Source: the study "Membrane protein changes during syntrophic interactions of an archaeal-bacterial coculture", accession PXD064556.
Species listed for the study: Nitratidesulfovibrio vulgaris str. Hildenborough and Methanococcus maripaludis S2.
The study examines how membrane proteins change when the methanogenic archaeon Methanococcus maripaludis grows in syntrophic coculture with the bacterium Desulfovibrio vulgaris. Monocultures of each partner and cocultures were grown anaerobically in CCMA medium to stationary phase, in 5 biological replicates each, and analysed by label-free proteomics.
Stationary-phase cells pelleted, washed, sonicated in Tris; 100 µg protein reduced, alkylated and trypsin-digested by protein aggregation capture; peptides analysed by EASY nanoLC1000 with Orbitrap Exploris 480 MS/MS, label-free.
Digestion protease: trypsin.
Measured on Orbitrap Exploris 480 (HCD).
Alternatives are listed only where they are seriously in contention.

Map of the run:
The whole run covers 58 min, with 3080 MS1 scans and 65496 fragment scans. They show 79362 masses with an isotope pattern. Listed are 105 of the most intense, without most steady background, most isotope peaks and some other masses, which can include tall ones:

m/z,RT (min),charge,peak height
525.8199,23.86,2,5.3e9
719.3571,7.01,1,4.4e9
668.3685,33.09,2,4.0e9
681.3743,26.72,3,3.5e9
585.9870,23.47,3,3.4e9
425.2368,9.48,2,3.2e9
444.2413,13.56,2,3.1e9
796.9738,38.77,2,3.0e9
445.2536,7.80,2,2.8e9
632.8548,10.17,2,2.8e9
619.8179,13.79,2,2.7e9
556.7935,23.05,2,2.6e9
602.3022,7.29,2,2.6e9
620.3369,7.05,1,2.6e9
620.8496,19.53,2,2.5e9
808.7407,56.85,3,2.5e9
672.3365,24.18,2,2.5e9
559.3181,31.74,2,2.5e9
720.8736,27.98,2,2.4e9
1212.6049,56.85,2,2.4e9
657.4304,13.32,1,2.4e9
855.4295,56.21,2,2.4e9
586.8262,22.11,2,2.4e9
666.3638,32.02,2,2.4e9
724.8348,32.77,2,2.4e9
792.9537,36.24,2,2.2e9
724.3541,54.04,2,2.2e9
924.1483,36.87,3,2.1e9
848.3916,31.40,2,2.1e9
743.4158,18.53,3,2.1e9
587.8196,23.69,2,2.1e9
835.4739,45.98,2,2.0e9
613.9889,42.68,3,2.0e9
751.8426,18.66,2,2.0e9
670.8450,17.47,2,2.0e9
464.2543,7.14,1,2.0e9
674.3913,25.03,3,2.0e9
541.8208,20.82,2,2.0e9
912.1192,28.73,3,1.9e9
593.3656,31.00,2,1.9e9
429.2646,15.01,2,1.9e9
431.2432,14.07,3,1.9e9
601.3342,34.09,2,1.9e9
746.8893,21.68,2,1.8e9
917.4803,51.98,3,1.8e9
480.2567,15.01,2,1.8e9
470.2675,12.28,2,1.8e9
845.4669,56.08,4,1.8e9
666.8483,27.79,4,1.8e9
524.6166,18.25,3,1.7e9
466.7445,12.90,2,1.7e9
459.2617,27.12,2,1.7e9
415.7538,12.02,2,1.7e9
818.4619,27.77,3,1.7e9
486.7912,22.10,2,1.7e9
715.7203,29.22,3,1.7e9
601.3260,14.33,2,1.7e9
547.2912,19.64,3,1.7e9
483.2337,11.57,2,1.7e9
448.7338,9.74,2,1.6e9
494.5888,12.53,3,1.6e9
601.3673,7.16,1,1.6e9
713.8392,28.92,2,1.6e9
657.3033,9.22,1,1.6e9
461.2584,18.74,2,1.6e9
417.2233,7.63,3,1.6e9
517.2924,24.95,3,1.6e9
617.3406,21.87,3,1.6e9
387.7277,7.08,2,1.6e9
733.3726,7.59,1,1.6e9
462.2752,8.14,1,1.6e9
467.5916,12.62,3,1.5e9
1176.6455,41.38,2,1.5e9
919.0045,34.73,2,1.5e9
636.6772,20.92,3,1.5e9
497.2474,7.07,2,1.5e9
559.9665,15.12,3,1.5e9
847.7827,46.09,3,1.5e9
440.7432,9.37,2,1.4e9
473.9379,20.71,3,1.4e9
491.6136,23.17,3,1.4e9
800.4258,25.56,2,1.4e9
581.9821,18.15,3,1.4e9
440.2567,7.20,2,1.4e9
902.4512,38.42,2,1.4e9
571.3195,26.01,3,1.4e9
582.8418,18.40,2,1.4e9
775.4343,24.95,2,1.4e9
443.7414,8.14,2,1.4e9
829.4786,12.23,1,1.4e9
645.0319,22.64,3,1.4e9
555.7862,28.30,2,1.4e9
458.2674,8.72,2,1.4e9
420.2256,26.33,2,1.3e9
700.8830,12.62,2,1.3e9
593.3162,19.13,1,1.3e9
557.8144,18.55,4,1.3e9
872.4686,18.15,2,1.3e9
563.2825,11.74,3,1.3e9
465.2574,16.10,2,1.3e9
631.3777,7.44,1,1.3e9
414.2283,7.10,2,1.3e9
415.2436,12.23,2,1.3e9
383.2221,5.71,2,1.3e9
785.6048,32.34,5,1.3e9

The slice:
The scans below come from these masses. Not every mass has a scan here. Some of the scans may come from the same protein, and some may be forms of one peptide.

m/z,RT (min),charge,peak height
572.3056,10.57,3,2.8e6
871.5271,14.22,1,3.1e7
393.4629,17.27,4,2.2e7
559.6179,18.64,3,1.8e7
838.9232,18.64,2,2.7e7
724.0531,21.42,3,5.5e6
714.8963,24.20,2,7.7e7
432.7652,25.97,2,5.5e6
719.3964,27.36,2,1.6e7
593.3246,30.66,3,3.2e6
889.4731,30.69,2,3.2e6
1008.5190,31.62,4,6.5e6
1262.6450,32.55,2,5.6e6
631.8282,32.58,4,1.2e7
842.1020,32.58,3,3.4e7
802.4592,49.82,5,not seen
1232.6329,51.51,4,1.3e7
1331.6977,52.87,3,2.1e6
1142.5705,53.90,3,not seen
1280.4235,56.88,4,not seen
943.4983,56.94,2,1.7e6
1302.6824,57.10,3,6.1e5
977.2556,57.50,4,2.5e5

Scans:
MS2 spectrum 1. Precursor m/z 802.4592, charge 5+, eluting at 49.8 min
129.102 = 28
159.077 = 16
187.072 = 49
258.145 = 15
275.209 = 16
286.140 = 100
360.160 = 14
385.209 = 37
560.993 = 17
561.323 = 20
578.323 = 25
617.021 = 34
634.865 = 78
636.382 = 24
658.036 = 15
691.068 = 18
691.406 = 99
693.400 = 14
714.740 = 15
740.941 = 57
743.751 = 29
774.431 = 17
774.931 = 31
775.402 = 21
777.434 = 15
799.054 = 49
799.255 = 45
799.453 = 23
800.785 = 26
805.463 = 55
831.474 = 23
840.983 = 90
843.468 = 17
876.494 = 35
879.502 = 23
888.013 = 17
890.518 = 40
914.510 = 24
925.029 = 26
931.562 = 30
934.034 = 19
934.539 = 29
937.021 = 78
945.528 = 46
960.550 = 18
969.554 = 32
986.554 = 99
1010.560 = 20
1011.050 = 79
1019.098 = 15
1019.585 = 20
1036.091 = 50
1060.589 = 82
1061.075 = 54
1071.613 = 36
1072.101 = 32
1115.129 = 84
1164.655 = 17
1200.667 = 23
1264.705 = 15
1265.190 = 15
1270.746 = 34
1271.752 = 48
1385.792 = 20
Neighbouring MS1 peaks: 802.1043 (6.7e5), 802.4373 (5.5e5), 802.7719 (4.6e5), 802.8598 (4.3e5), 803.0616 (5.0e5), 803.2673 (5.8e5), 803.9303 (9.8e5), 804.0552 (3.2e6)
Ions assigned: no assignments
Ranked matches: unknown

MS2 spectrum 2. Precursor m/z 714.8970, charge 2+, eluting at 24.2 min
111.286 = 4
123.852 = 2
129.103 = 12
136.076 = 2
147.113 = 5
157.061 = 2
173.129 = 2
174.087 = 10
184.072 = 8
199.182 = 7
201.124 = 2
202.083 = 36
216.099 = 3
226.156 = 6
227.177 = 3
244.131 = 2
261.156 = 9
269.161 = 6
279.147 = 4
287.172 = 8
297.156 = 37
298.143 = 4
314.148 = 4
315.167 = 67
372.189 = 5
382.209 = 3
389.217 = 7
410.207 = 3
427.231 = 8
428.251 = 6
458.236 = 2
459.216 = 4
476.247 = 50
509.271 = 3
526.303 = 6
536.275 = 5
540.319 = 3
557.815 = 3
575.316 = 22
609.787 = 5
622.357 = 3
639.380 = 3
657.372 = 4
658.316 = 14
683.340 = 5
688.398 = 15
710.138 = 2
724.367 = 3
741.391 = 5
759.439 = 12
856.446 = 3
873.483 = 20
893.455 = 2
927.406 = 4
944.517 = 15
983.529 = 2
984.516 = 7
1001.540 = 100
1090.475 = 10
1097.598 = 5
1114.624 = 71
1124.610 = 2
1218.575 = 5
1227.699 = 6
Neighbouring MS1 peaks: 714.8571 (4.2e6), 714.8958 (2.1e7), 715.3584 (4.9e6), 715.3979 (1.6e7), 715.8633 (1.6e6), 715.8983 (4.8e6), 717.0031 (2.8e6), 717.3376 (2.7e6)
Ions assigned:
  147.11 y1 +K
  261.16 y2 +N
  389.22 y3 +Q
  476.25 y4 +S
  575.32 y5 +V
  688.40 y6 +L
  759.44 y7 +A
  873.48 y8 +N
  944.52 y9 +A
  1001.54 y10 +G
  1114.62 y11 +I
  557.82 y11++
  1227.70 y12 +I
  202.08 b2 +NS
  315.17 b3 +I
  428.25 b4 +I
  741.39 b8
  129.10 y1-H2O
  244.13 y2-NH3
  372.19 y3-NH3
  458.24 y4-H2O
  856.45 y8-NH3
  983.53 y10-H2O
  984.52 y10-NH3
  1097.60 y11-NH3
  184.07 b2-H2O
  297.16 b3-H2O
  298.14 b3-NH3
  724.37 b8-NH3
  174.09 a2
  287.17 a3
  173.13 int(SI-CO)
  199.18 int(II-CO)
  201.12 int(SI)
  216.10 int(SQ)
  227.18 int(II)
  314.15 int(GANA)
Ranked matches:
1. NSIIGANALVSQNK	99%
Probable co-eluting peptide: LPKYEDFPYEK [z=2] - y4 536.28, y5 683.34, y7 927.41, y8 1090.48, y9 1218.58

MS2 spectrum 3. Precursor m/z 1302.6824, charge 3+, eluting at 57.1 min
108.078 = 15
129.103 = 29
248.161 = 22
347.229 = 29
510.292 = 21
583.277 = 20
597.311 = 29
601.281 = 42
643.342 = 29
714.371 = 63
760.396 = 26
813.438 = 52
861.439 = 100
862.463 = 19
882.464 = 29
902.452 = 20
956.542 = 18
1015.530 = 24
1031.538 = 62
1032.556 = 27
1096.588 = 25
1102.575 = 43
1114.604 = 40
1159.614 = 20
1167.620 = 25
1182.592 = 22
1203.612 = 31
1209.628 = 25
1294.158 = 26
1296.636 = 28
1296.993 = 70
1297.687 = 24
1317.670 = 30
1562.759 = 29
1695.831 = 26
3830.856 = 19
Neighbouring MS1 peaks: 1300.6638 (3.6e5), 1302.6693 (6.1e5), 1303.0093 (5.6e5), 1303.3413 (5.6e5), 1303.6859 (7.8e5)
Ions assigned:
  248.16 y2 +TK
  347.23 y3 +V
  510.29 y4 +Y
  760.40 y6 +YS
  861.44 y7 +T
  1031.54 y9 +GI
  1102.58 y10 +A
  1203.61 y11 +T
  1317.67 y12 +N
  601.28 b6
  714.37 b7 +L
  813.44 b8 +V
  1114.60 b11 +SLT
  129.10 y1-H2O
  583.28 b6-H2O
  882.46 b9-H2O
  1096.59 b11-H2O
  1167.62 b12-H2O
  1296.99 prec-NH3+++
Ranked matches:
1. VIDDSALVSLTASSIQNILEAAFTENTAGITYSYVTK	90%

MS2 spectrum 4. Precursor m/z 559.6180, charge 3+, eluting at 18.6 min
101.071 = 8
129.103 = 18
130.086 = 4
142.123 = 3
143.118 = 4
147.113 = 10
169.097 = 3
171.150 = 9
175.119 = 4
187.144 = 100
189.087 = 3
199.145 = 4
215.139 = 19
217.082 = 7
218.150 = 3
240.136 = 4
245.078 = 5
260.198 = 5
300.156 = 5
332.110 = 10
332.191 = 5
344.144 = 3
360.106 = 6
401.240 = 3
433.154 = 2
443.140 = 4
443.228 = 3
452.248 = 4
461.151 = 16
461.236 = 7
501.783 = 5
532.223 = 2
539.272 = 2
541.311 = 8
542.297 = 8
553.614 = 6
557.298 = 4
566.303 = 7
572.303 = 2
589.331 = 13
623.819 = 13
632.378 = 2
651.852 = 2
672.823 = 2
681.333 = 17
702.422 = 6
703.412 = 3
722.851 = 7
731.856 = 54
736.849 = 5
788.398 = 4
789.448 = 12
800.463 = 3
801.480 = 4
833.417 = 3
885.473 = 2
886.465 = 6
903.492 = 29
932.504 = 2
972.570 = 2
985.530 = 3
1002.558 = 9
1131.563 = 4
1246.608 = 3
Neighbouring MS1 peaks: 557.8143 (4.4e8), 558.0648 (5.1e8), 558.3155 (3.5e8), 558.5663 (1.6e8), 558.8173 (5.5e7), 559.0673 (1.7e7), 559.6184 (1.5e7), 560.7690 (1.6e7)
Ions assigned:
  147.11 y1 +K
  218.15 y2 +A
  332.19 y3 +N
  461.24 y4 +E
  589.33 y5 +K
  702.42 y6 +I
  789.45 y7 +S
  903.49 y8 +N
  452.25 y8++
  1002.56 y9 +V
  501.78 y9++
  566.30 y10++ +E
  623.82 y11++ +D
  681.33 y12++ +D
  731.86 y13++ +T
  788.40 y14++ +L
  215.14 b2 +TL
  129.10 y1-H2O
  130.09 y1-NH3
  443.23 y4-H2O
  572.30 y5-NH3
  885.47 y8-H2O
  886.47 y8-NH3
  985.53 y9-NH3
  557.30 y10-H2O++
  672.82 y12-NH3++
  722.85 y13-H2O++
  187.14 a2
  553.61 prec-H2O+++
  189.09 int(TD-CO)
  217.08 int(TD)
  245.08 int(DE)
  332.11 int(TDD)
  344.14 int(DEV)
  360.11 int(DDE)
  461.15 int(TDDE)
Ranked matches:
1. TLTDDEVNSIKENAK	99%

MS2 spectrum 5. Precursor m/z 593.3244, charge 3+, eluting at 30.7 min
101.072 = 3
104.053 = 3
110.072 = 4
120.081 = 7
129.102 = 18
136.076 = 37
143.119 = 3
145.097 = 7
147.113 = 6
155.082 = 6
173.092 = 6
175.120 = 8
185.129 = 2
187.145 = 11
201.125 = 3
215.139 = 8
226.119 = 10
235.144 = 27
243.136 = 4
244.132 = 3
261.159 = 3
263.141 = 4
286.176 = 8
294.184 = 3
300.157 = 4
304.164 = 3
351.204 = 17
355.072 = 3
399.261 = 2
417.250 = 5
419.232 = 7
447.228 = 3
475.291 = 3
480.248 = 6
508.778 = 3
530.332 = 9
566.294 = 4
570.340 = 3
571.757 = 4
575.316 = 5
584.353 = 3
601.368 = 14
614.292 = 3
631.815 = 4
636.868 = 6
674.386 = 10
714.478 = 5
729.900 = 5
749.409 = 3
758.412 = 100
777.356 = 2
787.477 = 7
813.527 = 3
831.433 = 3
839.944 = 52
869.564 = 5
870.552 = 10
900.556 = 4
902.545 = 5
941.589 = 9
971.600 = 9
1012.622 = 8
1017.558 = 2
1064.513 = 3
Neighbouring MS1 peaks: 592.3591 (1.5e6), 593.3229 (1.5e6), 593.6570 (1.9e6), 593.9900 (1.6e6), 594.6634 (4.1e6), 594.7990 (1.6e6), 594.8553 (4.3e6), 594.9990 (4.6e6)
Ions assigned:
  175.12 y1 +R
  304.16 y2 +E
  417.25 y3 +L
  530.33 y4 +L
  601.37 y5 +A
  902.55 y8 +TSL
  1017.56 y9 +D
  636.87 y11++ +RV
  729.90 y13++ +AD
  758.41 y14++ +G
  839.94 y15++ +Y
  263.14 b2 +VY
  1064.51 b10
  749.41 y14-H2O++
  831.43 y15-NH3++
  235.14 a2
  185.13 int(LA)
  201.13 int(SL)
  215.14 int(LE-CO)
  243.14 int(LE)
  136.08 Y immonium
Ranked matches:
1. VYGADRVDTSLALLER	99%

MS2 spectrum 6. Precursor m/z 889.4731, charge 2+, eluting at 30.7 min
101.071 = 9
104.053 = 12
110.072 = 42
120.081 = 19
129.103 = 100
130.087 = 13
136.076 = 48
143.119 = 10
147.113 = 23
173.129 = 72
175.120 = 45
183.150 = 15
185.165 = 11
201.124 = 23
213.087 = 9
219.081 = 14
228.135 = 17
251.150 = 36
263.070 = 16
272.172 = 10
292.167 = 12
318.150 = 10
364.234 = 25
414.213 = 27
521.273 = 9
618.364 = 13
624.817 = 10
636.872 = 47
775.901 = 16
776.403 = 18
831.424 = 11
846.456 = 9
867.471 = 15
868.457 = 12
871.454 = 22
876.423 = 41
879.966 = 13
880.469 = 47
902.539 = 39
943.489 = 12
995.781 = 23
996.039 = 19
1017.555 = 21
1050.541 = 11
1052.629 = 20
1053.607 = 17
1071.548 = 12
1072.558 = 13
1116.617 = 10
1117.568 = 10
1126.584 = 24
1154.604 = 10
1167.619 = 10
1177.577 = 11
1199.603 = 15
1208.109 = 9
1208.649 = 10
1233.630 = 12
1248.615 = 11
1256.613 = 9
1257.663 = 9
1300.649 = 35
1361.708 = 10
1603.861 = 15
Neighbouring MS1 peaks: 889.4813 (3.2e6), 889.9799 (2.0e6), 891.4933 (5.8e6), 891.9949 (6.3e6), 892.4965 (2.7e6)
Same neutral mass as scan 5, in a different charge state and at about the same time. The peaks in common include that scan's y1, y8, y9 and y11++.
Ions assigned:
  175.12 y1 +R
  902.54 y8
  1017.56 y9 +D
  1116.62 y10 +V
  636.87 y11++ +R
  876.42 b8
  1177.58 b11 +TSL
  1248.62 b12 +A
  624.82 b12++
  1361.71 b13 +L
  1603.86 b15 +LE
  831.42 y15-NH3++
  292.17 a3
  880.47 prec-H2O++
  136.08 Y immonium
Ranked matches:
1. VYGADRVDTSLALLER	90%

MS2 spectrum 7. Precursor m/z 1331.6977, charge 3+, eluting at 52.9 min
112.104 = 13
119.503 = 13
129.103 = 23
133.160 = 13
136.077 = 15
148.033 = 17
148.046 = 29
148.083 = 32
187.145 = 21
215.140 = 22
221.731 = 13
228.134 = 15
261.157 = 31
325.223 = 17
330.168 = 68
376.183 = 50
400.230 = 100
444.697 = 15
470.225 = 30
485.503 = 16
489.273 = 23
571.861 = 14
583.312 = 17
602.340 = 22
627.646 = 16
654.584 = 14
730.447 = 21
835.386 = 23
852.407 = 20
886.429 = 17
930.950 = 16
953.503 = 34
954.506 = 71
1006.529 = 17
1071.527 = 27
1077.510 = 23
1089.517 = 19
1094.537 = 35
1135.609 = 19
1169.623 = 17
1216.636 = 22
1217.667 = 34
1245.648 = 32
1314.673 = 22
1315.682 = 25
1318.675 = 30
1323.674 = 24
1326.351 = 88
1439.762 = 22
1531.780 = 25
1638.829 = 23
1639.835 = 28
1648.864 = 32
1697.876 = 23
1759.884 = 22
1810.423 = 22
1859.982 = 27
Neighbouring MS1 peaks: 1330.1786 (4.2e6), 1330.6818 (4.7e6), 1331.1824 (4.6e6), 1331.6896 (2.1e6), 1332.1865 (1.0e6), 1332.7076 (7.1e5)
Ions assigned: no assignments
Ranked matches: unidentified

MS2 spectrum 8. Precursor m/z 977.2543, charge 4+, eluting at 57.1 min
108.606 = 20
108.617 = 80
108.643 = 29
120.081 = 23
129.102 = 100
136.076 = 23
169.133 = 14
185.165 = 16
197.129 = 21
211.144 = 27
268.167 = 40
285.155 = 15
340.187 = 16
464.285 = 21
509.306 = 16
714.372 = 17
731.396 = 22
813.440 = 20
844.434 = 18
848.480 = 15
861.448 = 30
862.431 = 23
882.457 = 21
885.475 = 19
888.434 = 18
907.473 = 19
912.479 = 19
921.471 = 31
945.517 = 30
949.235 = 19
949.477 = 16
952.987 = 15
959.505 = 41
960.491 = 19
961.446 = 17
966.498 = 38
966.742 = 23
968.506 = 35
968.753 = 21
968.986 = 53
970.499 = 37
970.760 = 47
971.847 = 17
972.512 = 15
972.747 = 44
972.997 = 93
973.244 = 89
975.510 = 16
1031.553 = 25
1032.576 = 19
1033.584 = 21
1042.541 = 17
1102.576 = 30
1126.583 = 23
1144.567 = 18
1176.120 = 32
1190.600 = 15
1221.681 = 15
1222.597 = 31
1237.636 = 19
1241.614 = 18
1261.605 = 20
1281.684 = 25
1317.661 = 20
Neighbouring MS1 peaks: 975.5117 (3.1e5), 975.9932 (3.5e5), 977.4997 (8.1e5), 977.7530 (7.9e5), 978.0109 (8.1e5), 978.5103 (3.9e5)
The same neutral mass as scan 3, at another charge and at about the same time. Shared peaks include scan 3's b7, b8, y7, y9, y10 and y12.
Ions assigned:
  861.45 y7
  1031.55 y9 +GI
  1102.58 y10 +A
  1317.66 y12 +NT
  714.37 b7
  813.44 b8 +V
  129.10 y1-H2O
  1144.57 y21-H2O++
  882.46 b9-H2O
  185.17 a2
  972.75 prec-H2O++++
  973.00 prec-NH3++++
  120.08 F immonium
  136.08 Y immonium
  973.24 prec-NH3++++ isotope
Ranked matches:
1. VIDDSALVSLTASSIQNILEAAFTENTAGITYSYVTK	60%

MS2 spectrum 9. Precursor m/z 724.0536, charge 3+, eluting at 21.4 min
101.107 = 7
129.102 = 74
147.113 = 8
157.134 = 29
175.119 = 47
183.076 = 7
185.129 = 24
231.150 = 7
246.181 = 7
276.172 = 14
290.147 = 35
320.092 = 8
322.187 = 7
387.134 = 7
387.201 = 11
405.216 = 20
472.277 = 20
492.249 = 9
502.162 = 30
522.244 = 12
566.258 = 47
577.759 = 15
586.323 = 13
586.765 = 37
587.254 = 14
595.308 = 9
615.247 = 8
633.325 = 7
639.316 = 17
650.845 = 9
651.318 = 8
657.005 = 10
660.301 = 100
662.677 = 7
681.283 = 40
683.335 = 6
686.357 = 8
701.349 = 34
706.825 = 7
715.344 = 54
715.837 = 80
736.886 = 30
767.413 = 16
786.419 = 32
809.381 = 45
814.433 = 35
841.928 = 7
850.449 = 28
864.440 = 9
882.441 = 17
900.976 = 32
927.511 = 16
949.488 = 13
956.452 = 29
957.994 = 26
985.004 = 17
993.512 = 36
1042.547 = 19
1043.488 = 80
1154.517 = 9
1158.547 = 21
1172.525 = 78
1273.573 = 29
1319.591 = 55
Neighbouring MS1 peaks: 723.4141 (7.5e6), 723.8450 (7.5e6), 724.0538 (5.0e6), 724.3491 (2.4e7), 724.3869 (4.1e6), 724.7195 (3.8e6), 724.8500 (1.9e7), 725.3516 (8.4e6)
Ions assigned:
  175.12 y1 +R
  322.19 y2 +F
  290.15 y4++ +QE
  650.85 y10++
  686.36 y11++ +A
  736.89 y12++ +T
  786.42 y13++ +V
  850.45 y14++ +Q
  900.98 y15++ +T
  957.99 y16++ +N
  993.51 y17++ +A
  662.68 y17+++
  185.13 b2 +AL
  841.93 y14-NH3++
  949.49 y16-NH3++
  985.00 y17-NH3++
  157.13 a2
Ranked matches:
1. ALANTQVTAHVITDRQEFR	99%
Probable co-eluting peptide: EAGM[+15.9949]DLIDNPEVK [z=2] - y1 147.11, y2 246.18, y4 472.28, y5 586.32, y6 701.35, y7 814.43, y8 927.51, y9 1042.55

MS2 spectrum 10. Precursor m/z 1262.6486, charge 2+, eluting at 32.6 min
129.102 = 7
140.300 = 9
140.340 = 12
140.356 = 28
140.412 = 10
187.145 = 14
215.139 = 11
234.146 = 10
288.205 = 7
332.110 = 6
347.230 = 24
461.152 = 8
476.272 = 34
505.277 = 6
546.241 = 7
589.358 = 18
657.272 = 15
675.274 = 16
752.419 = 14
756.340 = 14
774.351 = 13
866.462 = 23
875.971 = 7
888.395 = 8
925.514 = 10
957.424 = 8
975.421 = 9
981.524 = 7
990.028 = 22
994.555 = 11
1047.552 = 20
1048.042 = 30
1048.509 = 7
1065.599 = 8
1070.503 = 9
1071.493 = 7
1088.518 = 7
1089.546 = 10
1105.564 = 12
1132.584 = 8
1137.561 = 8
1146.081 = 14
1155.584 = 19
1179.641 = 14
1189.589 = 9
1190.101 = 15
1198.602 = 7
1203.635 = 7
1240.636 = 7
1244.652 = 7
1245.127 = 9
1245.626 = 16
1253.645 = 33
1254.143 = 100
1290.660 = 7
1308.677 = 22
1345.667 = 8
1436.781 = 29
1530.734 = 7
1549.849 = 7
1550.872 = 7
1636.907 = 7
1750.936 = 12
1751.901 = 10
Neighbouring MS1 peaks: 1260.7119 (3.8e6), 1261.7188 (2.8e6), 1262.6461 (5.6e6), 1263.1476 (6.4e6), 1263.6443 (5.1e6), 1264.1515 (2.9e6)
Against scan 4, this peptide measures about 847.45 Da heavier. Recurring here: that scan's b2. Moved by the same mass: that scan's y1 to 994.56 (y8 here), y2 to 1065.60 (y9 here), y3 to 1179.64 (y10 here), y4 to 1308.68 (y11 here), y5 to 1436.78 (y12 here).
Ions assigned:
  234.15 y2 +SK
  347.23 y3 +L
  476.27 y4 +E
  589.36 y5 +L
  752.42 y6 +Y
  866.46 y7 +N
  994.56 y8 +K
  1065.60 y9 +A
  1179.64 y10 +N
  1308.68 y11 +E
  1436.78 y12 +K
  1549.85 y13 +I
  1636.91 y14 +S
  1750.94 y15 +N
  875.97 y15++
  925.51 y16++ +V
  990.03 y17++ +E
  1047.55 y18++ +D
  1155.58 y20++ +TD
  215.14 b2 +TL
  546.24 b5 +TDD
  675.27 b6 +E
  774.35 b7 +V
  888.40 b8 +N
  975.42 b9 +S
  1088.52 b10 +I
  1345.67 b12 +KE
  1530.73 b14 +NA
  1089.55 b19++
  1146.08 b20++ +L
  1189.59 b21++ +S
  129.10 y1-H2O
  1290.66 y11-H2O
  981.52 y17-NH3++
  657.27 b6-H2O
  756.34 b7-H2O
  957.42 b9-H2O
  1070.50 b10-H2O
  1071.49 b10-NH3
  1198.60 b11-H2O
  1137.56 b20-NH3++
  187.15 a2
  1253.65 prec-H2O++
  1254.14 prec-NH3++
  332.11 int(TDD)
  461.15 int(TDDE)
  1190.10 b21++ isotope
Ranked matches:
1. TLTDDEVNSIKENAKNYLELSK	99%

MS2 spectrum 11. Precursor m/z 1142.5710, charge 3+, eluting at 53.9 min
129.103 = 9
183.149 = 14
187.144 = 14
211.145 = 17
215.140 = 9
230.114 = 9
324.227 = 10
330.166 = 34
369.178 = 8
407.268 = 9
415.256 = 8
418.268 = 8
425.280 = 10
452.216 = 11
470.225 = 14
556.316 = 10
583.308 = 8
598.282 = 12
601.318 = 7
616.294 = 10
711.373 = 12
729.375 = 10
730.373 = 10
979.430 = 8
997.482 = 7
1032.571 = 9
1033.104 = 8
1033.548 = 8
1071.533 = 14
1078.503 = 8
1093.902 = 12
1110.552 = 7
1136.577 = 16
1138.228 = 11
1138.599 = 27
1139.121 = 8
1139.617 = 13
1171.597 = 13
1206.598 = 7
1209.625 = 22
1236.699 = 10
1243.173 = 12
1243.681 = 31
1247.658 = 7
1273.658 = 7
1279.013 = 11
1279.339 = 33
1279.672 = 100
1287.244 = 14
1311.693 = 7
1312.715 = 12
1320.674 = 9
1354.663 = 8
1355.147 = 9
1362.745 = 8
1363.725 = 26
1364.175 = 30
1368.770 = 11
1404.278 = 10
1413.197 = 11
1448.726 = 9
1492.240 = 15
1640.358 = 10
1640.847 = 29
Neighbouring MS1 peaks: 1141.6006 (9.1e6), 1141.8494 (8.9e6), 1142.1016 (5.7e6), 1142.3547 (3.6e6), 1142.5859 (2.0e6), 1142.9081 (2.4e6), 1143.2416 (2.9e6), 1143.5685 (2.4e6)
Ions assigned: no assignments
Ranked matches: no reliable match

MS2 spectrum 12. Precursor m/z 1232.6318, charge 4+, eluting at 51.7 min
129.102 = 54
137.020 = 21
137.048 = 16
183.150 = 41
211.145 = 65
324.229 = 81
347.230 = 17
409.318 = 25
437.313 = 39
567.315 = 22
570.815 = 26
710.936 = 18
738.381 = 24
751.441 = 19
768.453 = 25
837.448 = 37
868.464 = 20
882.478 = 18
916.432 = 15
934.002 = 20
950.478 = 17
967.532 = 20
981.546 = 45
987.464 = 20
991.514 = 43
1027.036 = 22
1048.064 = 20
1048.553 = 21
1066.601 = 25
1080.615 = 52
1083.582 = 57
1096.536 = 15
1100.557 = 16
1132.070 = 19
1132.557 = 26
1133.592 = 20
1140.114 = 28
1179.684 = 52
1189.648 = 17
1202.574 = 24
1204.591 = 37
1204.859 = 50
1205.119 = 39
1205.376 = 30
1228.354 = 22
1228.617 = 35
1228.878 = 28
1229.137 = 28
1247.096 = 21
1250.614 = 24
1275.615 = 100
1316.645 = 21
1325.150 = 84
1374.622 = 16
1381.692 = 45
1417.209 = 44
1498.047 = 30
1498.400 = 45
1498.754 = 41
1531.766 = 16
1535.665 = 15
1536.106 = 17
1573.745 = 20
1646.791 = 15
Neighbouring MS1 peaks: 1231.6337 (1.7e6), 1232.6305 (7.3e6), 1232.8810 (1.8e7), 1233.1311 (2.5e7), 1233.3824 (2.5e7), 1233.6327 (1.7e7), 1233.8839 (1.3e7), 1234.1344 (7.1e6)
Ions assigned: no assignments
Ranked matches: no confident match

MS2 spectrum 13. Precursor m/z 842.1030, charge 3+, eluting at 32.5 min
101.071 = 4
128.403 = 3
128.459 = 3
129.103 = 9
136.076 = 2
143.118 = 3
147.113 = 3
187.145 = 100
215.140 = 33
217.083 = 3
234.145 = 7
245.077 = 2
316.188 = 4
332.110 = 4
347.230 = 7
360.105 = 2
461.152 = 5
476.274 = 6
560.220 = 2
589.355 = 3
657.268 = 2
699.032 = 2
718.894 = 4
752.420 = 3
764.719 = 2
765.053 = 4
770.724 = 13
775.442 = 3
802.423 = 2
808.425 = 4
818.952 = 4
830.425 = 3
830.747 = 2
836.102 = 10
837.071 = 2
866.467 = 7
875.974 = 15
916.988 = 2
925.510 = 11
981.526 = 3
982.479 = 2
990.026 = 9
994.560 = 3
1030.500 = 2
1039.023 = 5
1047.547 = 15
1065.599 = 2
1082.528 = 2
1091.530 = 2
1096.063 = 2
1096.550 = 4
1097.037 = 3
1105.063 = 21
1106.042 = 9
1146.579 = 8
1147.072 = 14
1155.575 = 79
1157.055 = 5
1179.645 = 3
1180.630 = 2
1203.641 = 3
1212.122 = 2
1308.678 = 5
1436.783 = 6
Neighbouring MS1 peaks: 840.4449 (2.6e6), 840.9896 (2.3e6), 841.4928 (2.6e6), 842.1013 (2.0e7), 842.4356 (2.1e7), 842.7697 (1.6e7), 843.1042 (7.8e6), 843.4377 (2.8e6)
Same neutral mass as scan 10, at another charge and at about the same time. Recurring here: scan 10's y10, y11, y12, y15++, y16++, y17++, y18++ and y20++.
Ions assigned:
  147.11 y1 +K
  234.15 y2 +S
  347.23 y3 +L
  476.27 y4 +E
  589.36 y5 +L
  752.42 y6 +Y
  866.47 y7 +N
  994.56 y8 +K
  1065.60 y9 +A
  1179.65 y10 +N
  1308.68 y11 +E
  1436.78 y12 +K
  718.89 y12++
  775.44 y13++ +I
  818.95 y14++ +S
  875.97 y15++ +N
  925.51 y16++ +V
  990.03 y17++ +E
  1047.55 y18++ +D
  1105.06 y19++ +D
  1155.58 y20++ +T
  770.72 y20+++
  1212.12 y21++ +L
  215.14 b2 +TL
  316.19 b3 +T
  129.10 y1-H2O
  916.99 y16-NH3++
  981.53 y17-NH3++
  1039.02 y18-NH3++
  1096.06 y19-H2O++
  1096.55 y19-NH3++
  1146.58 y20-H2O++
  1147.07 y20-NH3++
  657.27 b6-H2O
  187.15 a2
  836.10 prec-H2O+++
  217.08 int(TD)
  245.08 int(DE)
  332.11 int(TDD)
  360.11 int(DDE)
  461.15 int(TDDE)
  136.08 Y immonium
Ranked matches:
1. TLTDDEVNSIKENAKNYLELSK	99%

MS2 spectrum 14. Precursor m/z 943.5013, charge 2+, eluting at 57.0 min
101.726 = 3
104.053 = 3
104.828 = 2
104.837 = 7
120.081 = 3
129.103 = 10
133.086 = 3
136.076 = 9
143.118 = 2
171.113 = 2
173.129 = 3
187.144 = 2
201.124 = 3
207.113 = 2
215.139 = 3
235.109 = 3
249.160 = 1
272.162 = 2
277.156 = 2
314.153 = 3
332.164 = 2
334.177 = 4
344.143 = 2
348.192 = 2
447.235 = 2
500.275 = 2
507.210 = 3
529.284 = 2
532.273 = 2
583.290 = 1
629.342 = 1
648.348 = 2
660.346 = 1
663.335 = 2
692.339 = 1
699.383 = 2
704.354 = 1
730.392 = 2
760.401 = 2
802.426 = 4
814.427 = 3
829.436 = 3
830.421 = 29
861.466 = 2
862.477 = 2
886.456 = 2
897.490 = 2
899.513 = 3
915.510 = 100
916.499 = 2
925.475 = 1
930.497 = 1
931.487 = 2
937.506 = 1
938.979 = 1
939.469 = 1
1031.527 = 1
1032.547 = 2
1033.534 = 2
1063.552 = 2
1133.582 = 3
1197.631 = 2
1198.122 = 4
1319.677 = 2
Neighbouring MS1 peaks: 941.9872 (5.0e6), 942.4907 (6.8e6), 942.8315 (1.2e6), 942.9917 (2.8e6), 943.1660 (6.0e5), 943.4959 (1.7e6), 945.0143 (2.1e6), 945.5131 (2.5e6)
Ions assigned: no assignments
Ranked matches: no confident match

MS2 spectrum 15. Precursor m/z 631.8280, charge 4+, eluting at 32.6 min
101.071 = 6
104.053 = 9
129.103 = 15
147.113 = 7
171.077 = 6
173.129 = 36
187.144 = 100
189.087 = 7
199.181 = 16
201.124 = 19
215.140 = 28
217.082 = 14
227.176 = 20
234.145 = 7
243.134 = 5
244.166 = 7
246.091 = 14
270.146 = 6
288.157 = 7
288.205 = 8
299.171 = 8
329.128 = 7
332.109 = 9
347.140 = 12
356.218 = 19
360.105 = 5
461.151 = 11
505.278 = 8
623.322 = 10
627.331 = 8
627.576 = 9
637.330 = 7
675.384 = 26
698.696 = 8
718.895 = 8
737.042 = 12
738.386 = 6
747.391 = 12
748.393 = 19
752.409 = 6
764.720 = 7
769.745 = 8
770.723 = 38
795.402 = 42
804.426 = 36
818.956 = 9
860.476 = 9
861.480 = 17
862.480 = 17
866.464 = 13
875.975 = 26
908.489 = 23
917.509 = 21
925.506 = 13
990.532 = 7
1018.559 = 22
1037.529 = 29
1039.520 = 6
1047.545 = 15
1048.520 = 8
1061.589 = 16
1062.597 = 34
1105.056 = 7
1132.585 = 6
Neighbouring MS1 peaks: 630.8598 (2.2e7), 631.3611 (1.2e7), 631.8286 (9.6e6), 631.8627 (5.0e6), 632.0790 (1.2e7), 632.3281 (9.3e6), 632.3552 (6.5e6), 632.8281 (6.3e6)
The same neutral mass as scan 10, in a different charge state and at about the same time. Shared peaks include scan 10's b2, y2, y7, y15++, y16++ and y18++.
Ions assigned:
  147.11 y1 +K
  234.15 y2 +S
  866.46 y7
  718.90 y12++
  818.96 y14++ +SI
  875.98 y15++ +N
  925.51 y16++ +V
  1047.55 y18++ +DE
  698.70 y18+++
  1105.06 y19++ +D
  737.04 y19+++
  770.72 y20+++ +T
  215.14 b2 +TL
  129.10 y1-H2O
  187.14 a2
  627.33 prec-H2O++++
  627.58 prec-NH3++++
  332.11 int(TDD)
  356.22 int(LEL)
  360.11 int(DDE)
  461.15 int(TDDE)
Ranked matches:
1. TLTDDEVNSIKENAKNYLELSK	99%
Probable co-eluting peptide: MNTLEGIFNPK [z=2] - y2 244.17, b2 246.09, b3 347.14, y4 505.28, y6 675.38, y7 804.43, y8 917.51, y9 1018.56

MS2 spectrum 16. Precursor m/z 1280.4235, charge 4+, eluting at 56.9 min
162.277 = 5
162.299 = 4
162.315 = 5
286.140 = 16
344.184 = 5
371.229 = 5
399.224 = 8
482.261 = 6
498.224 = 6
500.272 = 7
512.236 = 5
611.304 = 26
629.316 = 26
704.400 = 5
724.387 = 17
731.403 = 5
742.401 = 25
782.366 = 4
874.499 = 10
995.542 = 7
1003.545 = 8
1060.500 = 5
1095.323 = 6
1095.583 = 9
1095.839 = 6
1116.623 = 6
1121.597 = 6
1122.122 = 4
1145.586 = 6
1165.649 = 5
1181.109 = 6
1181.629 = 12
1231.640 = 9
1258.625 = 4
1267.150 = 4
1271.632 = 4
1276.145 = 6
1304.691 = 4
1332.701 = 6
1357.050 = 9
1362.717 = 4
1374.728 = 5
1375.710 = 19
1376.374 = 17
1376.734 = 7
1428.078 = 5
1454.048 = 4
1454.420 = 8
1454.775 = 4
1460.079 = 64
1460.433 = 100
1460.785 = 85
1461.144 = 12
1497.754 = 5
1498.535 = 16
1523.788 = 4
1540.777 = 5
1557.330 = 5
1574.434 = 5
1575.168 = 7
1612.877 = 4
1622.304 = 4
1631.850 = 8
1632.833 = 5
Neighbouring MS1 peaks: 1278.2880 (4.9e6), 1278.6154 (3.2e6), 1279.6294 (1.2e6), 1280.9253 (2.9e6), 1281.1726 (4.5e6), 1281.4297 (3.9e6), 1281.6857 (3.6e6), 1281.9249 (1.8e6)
Ions assigned: no assignments
Ranked matches: unidentified

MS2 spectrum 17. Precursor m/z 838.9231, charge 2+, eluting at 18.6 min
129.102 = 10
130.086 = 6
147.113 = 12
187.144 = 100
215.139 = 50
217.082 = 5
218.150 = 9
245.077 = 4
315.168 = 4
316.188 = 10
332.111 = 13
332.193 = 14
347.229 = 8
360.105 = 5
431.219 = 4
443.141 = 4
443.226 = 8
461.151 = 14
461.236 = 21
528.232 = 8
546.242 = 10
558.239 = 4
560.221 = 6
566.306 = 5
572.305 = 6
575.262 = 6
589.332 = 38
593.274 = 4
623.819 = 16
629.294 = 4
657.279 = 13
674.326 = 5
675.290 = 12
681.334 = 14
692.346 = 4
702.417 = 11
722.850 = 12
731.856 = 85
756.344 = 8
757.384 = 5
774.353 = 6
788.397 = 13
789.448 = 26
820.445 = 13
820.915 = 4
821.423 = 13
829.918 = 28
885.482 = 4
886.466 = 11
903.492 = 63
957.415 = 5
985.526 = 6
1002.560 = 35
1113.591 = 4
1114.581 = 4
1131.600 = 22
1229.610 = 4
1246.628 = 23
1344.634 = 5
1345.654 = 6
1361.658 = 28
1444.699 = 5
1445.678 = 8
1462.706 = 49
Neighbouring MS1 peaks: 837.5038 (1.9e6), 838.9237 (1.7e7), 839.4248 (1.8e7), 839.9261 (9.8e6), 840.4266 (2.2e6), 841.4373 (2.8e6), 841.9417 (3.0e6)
Same neutral mass as scan 4, at another charge and at about the same time. Shared peaks include scan 4's y7, y8, y9, y10++, y11++, y12++, y13++ and y14++.
Ions assigned:
  147.11 y1 +K
  218.15 y2 +A
  332.19 y3 +N
  461.24 y4 +E
  589.33 y5 +K
  702.42 y6 +I
  789.45 y7 +S
  903.49 y8 +N
  1002.56 y9 +V
  1131.60 y10 +E
  566.31 y10++
  1246.63 y11 +D
  623.82 y11++
  1361.66 y12 +D
  681.33 y12++
  1462.71 y13 +T
  731.86 y13++
  788.40 y14++ +L
  215.14 b2 +TL
  316.19 b3 +T
  431.22 b4 +D
  546.24 b5 +D
  675.29 b6 +E
  774.35 b7 +V
  1345.65 b12
  129.10 y1-H2O
  130.09 y1-NH3
  315.17 y3-NH3
  443.23 y4-H2O
  572.31 y5-NH3
  885.48 y8-H2O
  886.47 y8-NH3
  985.53 y9-NH3
  1113.59 y10-H2O
  1114.58 y10-NH3
  1229.61 y11-NH3
  1344.63 y12-NH3
  1444.70 y13-H2O
  1445.68 y13-NH3
  722.85 y13-H2O++
  528.23 b5-H2O
  657.28 b6-H2O
  756.34 b7-H2O
  957.42 b9-H2O
  187.14 a2
  829.92 prec-H2O++
  217.08 int(TD)
  245.08 int(DE)
  332.11 int(TDD)
  360.11 int(DDE)
  461.15 int(TDDE)
Ranked matches:
1. TLTDDEVNSIKENAK	99%

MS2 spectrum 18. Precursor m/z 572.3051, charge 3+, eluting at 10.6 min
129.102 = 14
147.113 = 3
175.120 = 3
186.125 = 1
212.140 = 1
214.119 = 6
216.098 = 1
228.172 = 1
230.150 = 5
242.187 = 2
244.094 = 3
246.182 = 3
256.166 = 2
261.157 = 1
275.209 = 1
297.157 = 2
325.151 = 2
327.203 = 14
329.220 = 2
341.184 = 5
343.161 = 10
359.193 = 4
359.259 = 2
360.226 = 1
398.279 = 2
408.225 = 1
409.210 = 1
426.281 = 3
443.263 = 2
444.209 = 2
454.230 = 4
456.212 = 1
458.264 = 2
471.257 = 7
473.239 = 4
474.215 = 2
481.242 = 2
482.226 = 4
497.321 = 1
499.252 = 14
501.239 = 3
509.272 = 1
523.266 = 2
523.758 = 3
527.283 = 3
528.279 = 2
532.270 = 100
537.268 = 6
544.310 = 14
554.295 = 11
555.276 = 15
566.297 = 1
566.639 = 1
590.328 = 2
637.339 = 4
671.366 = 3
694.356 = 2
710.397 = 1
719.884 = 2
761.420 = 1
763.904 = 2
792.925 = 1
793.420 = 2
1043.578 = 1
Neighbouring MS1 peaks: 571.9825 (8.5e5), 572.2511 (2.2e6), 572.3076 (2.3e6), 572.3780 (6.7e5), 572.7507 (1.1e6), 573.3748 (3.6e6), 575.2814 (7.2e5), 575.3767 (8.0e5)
Ions assigned: no assignments
Ranked matches: no confident match

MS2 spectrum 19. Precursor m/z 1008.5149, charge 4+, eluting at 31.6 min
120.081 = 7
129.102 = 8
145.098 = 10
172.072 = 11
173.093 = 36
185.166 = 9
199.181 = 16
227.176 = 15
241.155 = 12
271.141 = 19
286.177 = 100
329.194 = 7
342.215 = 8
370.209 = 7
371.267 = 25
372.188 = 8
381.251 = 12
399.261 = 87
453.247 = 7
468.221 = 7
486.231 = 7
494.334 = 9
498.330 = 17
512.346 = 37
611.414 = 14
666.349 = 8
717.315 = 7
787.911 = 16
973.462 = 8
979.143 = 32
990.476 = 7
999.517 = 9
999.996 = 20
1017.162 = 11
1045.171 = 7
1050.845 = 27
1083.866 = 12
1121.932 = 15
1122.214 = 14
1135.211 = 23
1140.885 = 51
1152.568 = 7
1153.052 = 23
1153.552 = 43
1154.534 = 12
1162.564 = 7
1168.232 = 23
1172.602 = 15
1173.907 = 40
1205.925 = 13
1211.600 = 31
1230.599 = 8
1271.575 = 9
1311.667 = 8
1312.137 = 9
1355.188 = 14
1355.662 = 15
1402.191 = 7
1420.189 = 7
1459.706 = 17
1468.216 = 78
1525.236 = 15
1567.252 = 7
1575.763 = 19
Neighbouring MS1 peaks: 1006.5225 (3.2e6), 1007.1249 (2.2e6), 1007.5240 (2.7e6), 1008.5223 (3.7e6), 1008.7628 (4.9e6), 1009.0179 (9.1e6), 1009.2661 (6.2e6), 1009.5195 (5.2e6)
Ions assigned: no assignments
Ranked matches: no peptide assigned

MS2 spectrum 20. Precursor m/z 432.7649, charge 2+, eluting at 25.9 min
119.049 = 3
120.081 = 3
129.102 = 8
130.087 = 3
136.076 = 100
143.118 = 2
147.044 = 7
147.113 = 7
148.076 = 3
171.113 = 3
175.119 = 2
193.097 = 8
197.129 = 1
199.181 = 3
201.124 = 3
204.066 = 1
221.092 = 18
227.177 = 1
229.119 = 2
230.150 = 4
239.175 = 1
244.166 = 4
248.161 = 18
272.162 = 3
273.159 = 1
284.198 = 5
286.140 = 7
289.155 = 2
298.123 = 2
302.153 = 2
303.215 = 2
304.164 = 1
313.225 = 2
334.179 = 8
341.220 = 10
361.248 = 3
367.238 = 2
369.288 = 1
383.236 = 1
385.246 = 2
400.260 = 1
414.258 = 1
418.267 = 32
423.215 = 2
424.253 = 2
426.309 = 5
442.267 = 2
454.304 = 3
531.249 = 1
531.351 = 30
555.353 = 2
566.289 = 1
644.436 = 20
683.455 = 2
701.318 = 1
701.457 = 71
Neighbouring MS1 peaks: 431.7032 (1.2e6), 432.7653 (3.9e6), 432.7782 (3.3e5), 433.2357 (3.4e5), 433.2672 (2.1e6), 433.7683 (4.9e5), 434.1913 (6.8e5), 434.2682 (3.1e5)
Ions assigned:
  147.11 y1 +K
  248.16 y2 +T
  361.25 y3 +I
  418.27 y4 +G
  531.35 y5 +I
  644.44 y6 +L
  701.46 y7 +G
  221.09 b2 +YG
  334.18 b3 +L
  129.10 y1-H2O
  130.09 y1-NH3
  230.15 y2-H2O
  400.26 y4-H2O
  201.12 y4-NH3++
  193.10 a2
  424.25 prec-NH3++
  143.12 int(GL-CO)
  171.11 int(GL)
  199.18 int(LI-CO)
  227.18 int(LI)
  272.16 int(GIT)
  284.20 int(GLI)
  341.22 int(GLIG)
  385.25 int(IGIT)
  136.08 Y immonium
Ranked matches:
1. YGLIGITK	80%
2. YGLLGITK	20%

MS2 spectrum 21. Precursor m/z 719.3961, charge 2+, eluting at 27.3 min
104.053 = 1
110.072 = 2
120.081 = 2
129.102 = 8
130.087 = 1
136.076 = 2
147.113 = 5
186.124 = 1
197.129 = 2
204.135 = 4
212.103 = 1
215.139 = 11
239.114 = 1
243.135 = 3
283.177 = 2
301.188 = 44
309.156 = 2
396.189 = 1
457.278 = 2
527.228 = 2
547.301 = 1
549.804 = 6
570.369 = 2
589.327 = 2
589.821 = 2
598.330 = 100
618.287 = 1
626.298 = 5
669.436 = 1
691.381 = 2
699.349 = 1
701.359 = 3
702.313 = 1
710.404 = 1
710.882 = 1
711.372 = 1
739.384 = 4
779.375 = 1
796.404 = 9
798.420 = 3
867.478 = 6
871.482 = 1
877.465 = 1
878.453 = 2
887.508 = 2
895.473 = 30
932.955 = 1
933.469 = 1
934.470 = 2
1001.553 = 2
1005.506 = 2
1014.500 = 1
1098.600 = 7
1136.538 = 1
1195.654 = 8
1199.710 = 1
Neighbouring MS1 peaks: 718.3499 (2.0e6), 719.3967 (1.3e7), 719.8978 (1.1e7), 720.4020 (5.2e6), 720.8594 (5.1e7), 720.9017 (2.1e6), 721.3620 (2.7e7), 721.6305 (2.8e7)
Ions assigned:
  147.11 y1 +K
  204.14 y2 +G
  301.19 y3 +P
  457.28 y5 +GV
  669.44 y7 +VL
  887.51 y9 +SM
  1001.55 y10 +N
  1098.60 y11 +P
  549.80 y11++
  1195.65 y12 +P
  598.33 y12++
  243.14 b2 +EI
  129.10 y1-H2O
  130.09 y1-NH3
  186.12 y2-H2O
  283.18 y3-H2O
  589.33 y12-H2O++
  589.82 y12-NH3++
  215.14 a2
  710.88 prec-NH3++
  197.13 int(VP)
  212.10 int(PN)
  309.16 int(PPN)
  396.19 int(PPNS)
  527.23 int(PPNSM)
  626.30 int(PPNSMV)
  104.05 M immonium
Ranked matches:
1. EIPPNSMVLGVPGK	99%

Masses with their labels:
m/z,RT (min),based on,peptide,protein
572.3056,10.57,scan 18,unknown,-
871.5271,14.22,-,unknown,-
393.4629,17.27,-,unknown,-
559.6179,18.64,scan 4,TLTDDEVNSIKENAK,Carbonic anhydrase (Gamma family Zn(II)-dependent enzymes) (Q6M168)
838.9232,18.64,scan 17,TLTDDEVNSIKENAK,Carbonic anhydrase (Gamma family Zn(II)-dependent enzymes) (Q6M168)
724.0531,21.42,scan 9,ALANTQVTAHVITDRQEFR,Methanogen extracellular protein (TIGR04279 family) (Q6M0A2)
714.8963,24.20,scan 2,NSIIGANALVSQNK,Carbonic anhydrase (Gamma family Zn(II)-dependent enzymes) (Q6M168)
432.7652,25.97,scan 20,YGLIGITK (I or L uncertain),Methanogen extracellular protein (TIGR04279 family) (Q6M0A2)
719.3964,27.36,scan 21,EIPPNSMVLGVPGK,Carbonic anhydrase (Gamma family Zn(II)-dependent enzymes) (Q6M168)
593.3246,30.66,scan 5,VYGADRVDTSLALLER,Methanogen extracellular protein (TIGR04279 family) (Q6M0A2)
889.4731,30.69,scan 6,VYGADRVDTSLALLER,Methanogen extracellular protein (TIGR04279 family) (Q6M0A2)
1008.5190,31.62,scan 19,unknown,-
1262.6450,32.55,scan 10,TLTDDEVNSIKENAKNYLELSK,Carbonic anhydrase (Gamma family Zn(II)-dependent enzymes) (Q6M168)
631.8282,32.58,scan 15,TLTDDEVNSIKENAKNYLELSK,Carbonic anhydrase (Gamma family Zn(II)-dependent enzymes) (Q6M168)
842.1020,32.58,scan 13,TLTDDEVNSIKENAKNYLELSK,Carbonic anhydrase (Gamma family Zn(II)-dependent enzymes) (Q6M168)
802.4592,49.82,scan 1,unknown,-
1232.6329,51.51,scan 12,unknown,-
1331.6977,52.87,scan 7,unknown,-
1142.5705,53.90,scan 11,unknown,-
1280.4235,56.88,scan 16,unknown,-
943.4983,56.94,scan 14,unknown,-
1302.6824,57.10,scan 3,VIDDSALVSLTASSIQNILEAAFTENTAGITYSYVTK,Methanogen extracellular protein (TIGR04279 family) (Q6M0A2)
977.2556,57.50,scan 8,VIDDSALVSLTASSIQNILEAAFTENTAGITYSYVTK (uncertain),"Methanogen extracellular protein (TIGR04279 family) (Q6M0A2), if the peptide is right"

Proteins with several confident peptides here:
- Scans 2, 4, 10, 13, 15, 17 and 21: 4 peptides of Carbonic anhydrase (Gamma family Zn(II)-dependent enzymes) (MMP0049, Q6M168). These scans cover residues 97-124 and 128-149 of its 151 residues.
- Scans 3, 5, 6, 9 and 20: 4 peptides of Methanogen extracellular protein (TIGR04279 family) (MMP0369, Q6M0A2). These scans cover residues 100-115, 413-431, 537-544 and 576-612 of its 654 residues. Scan 8 may belong here too.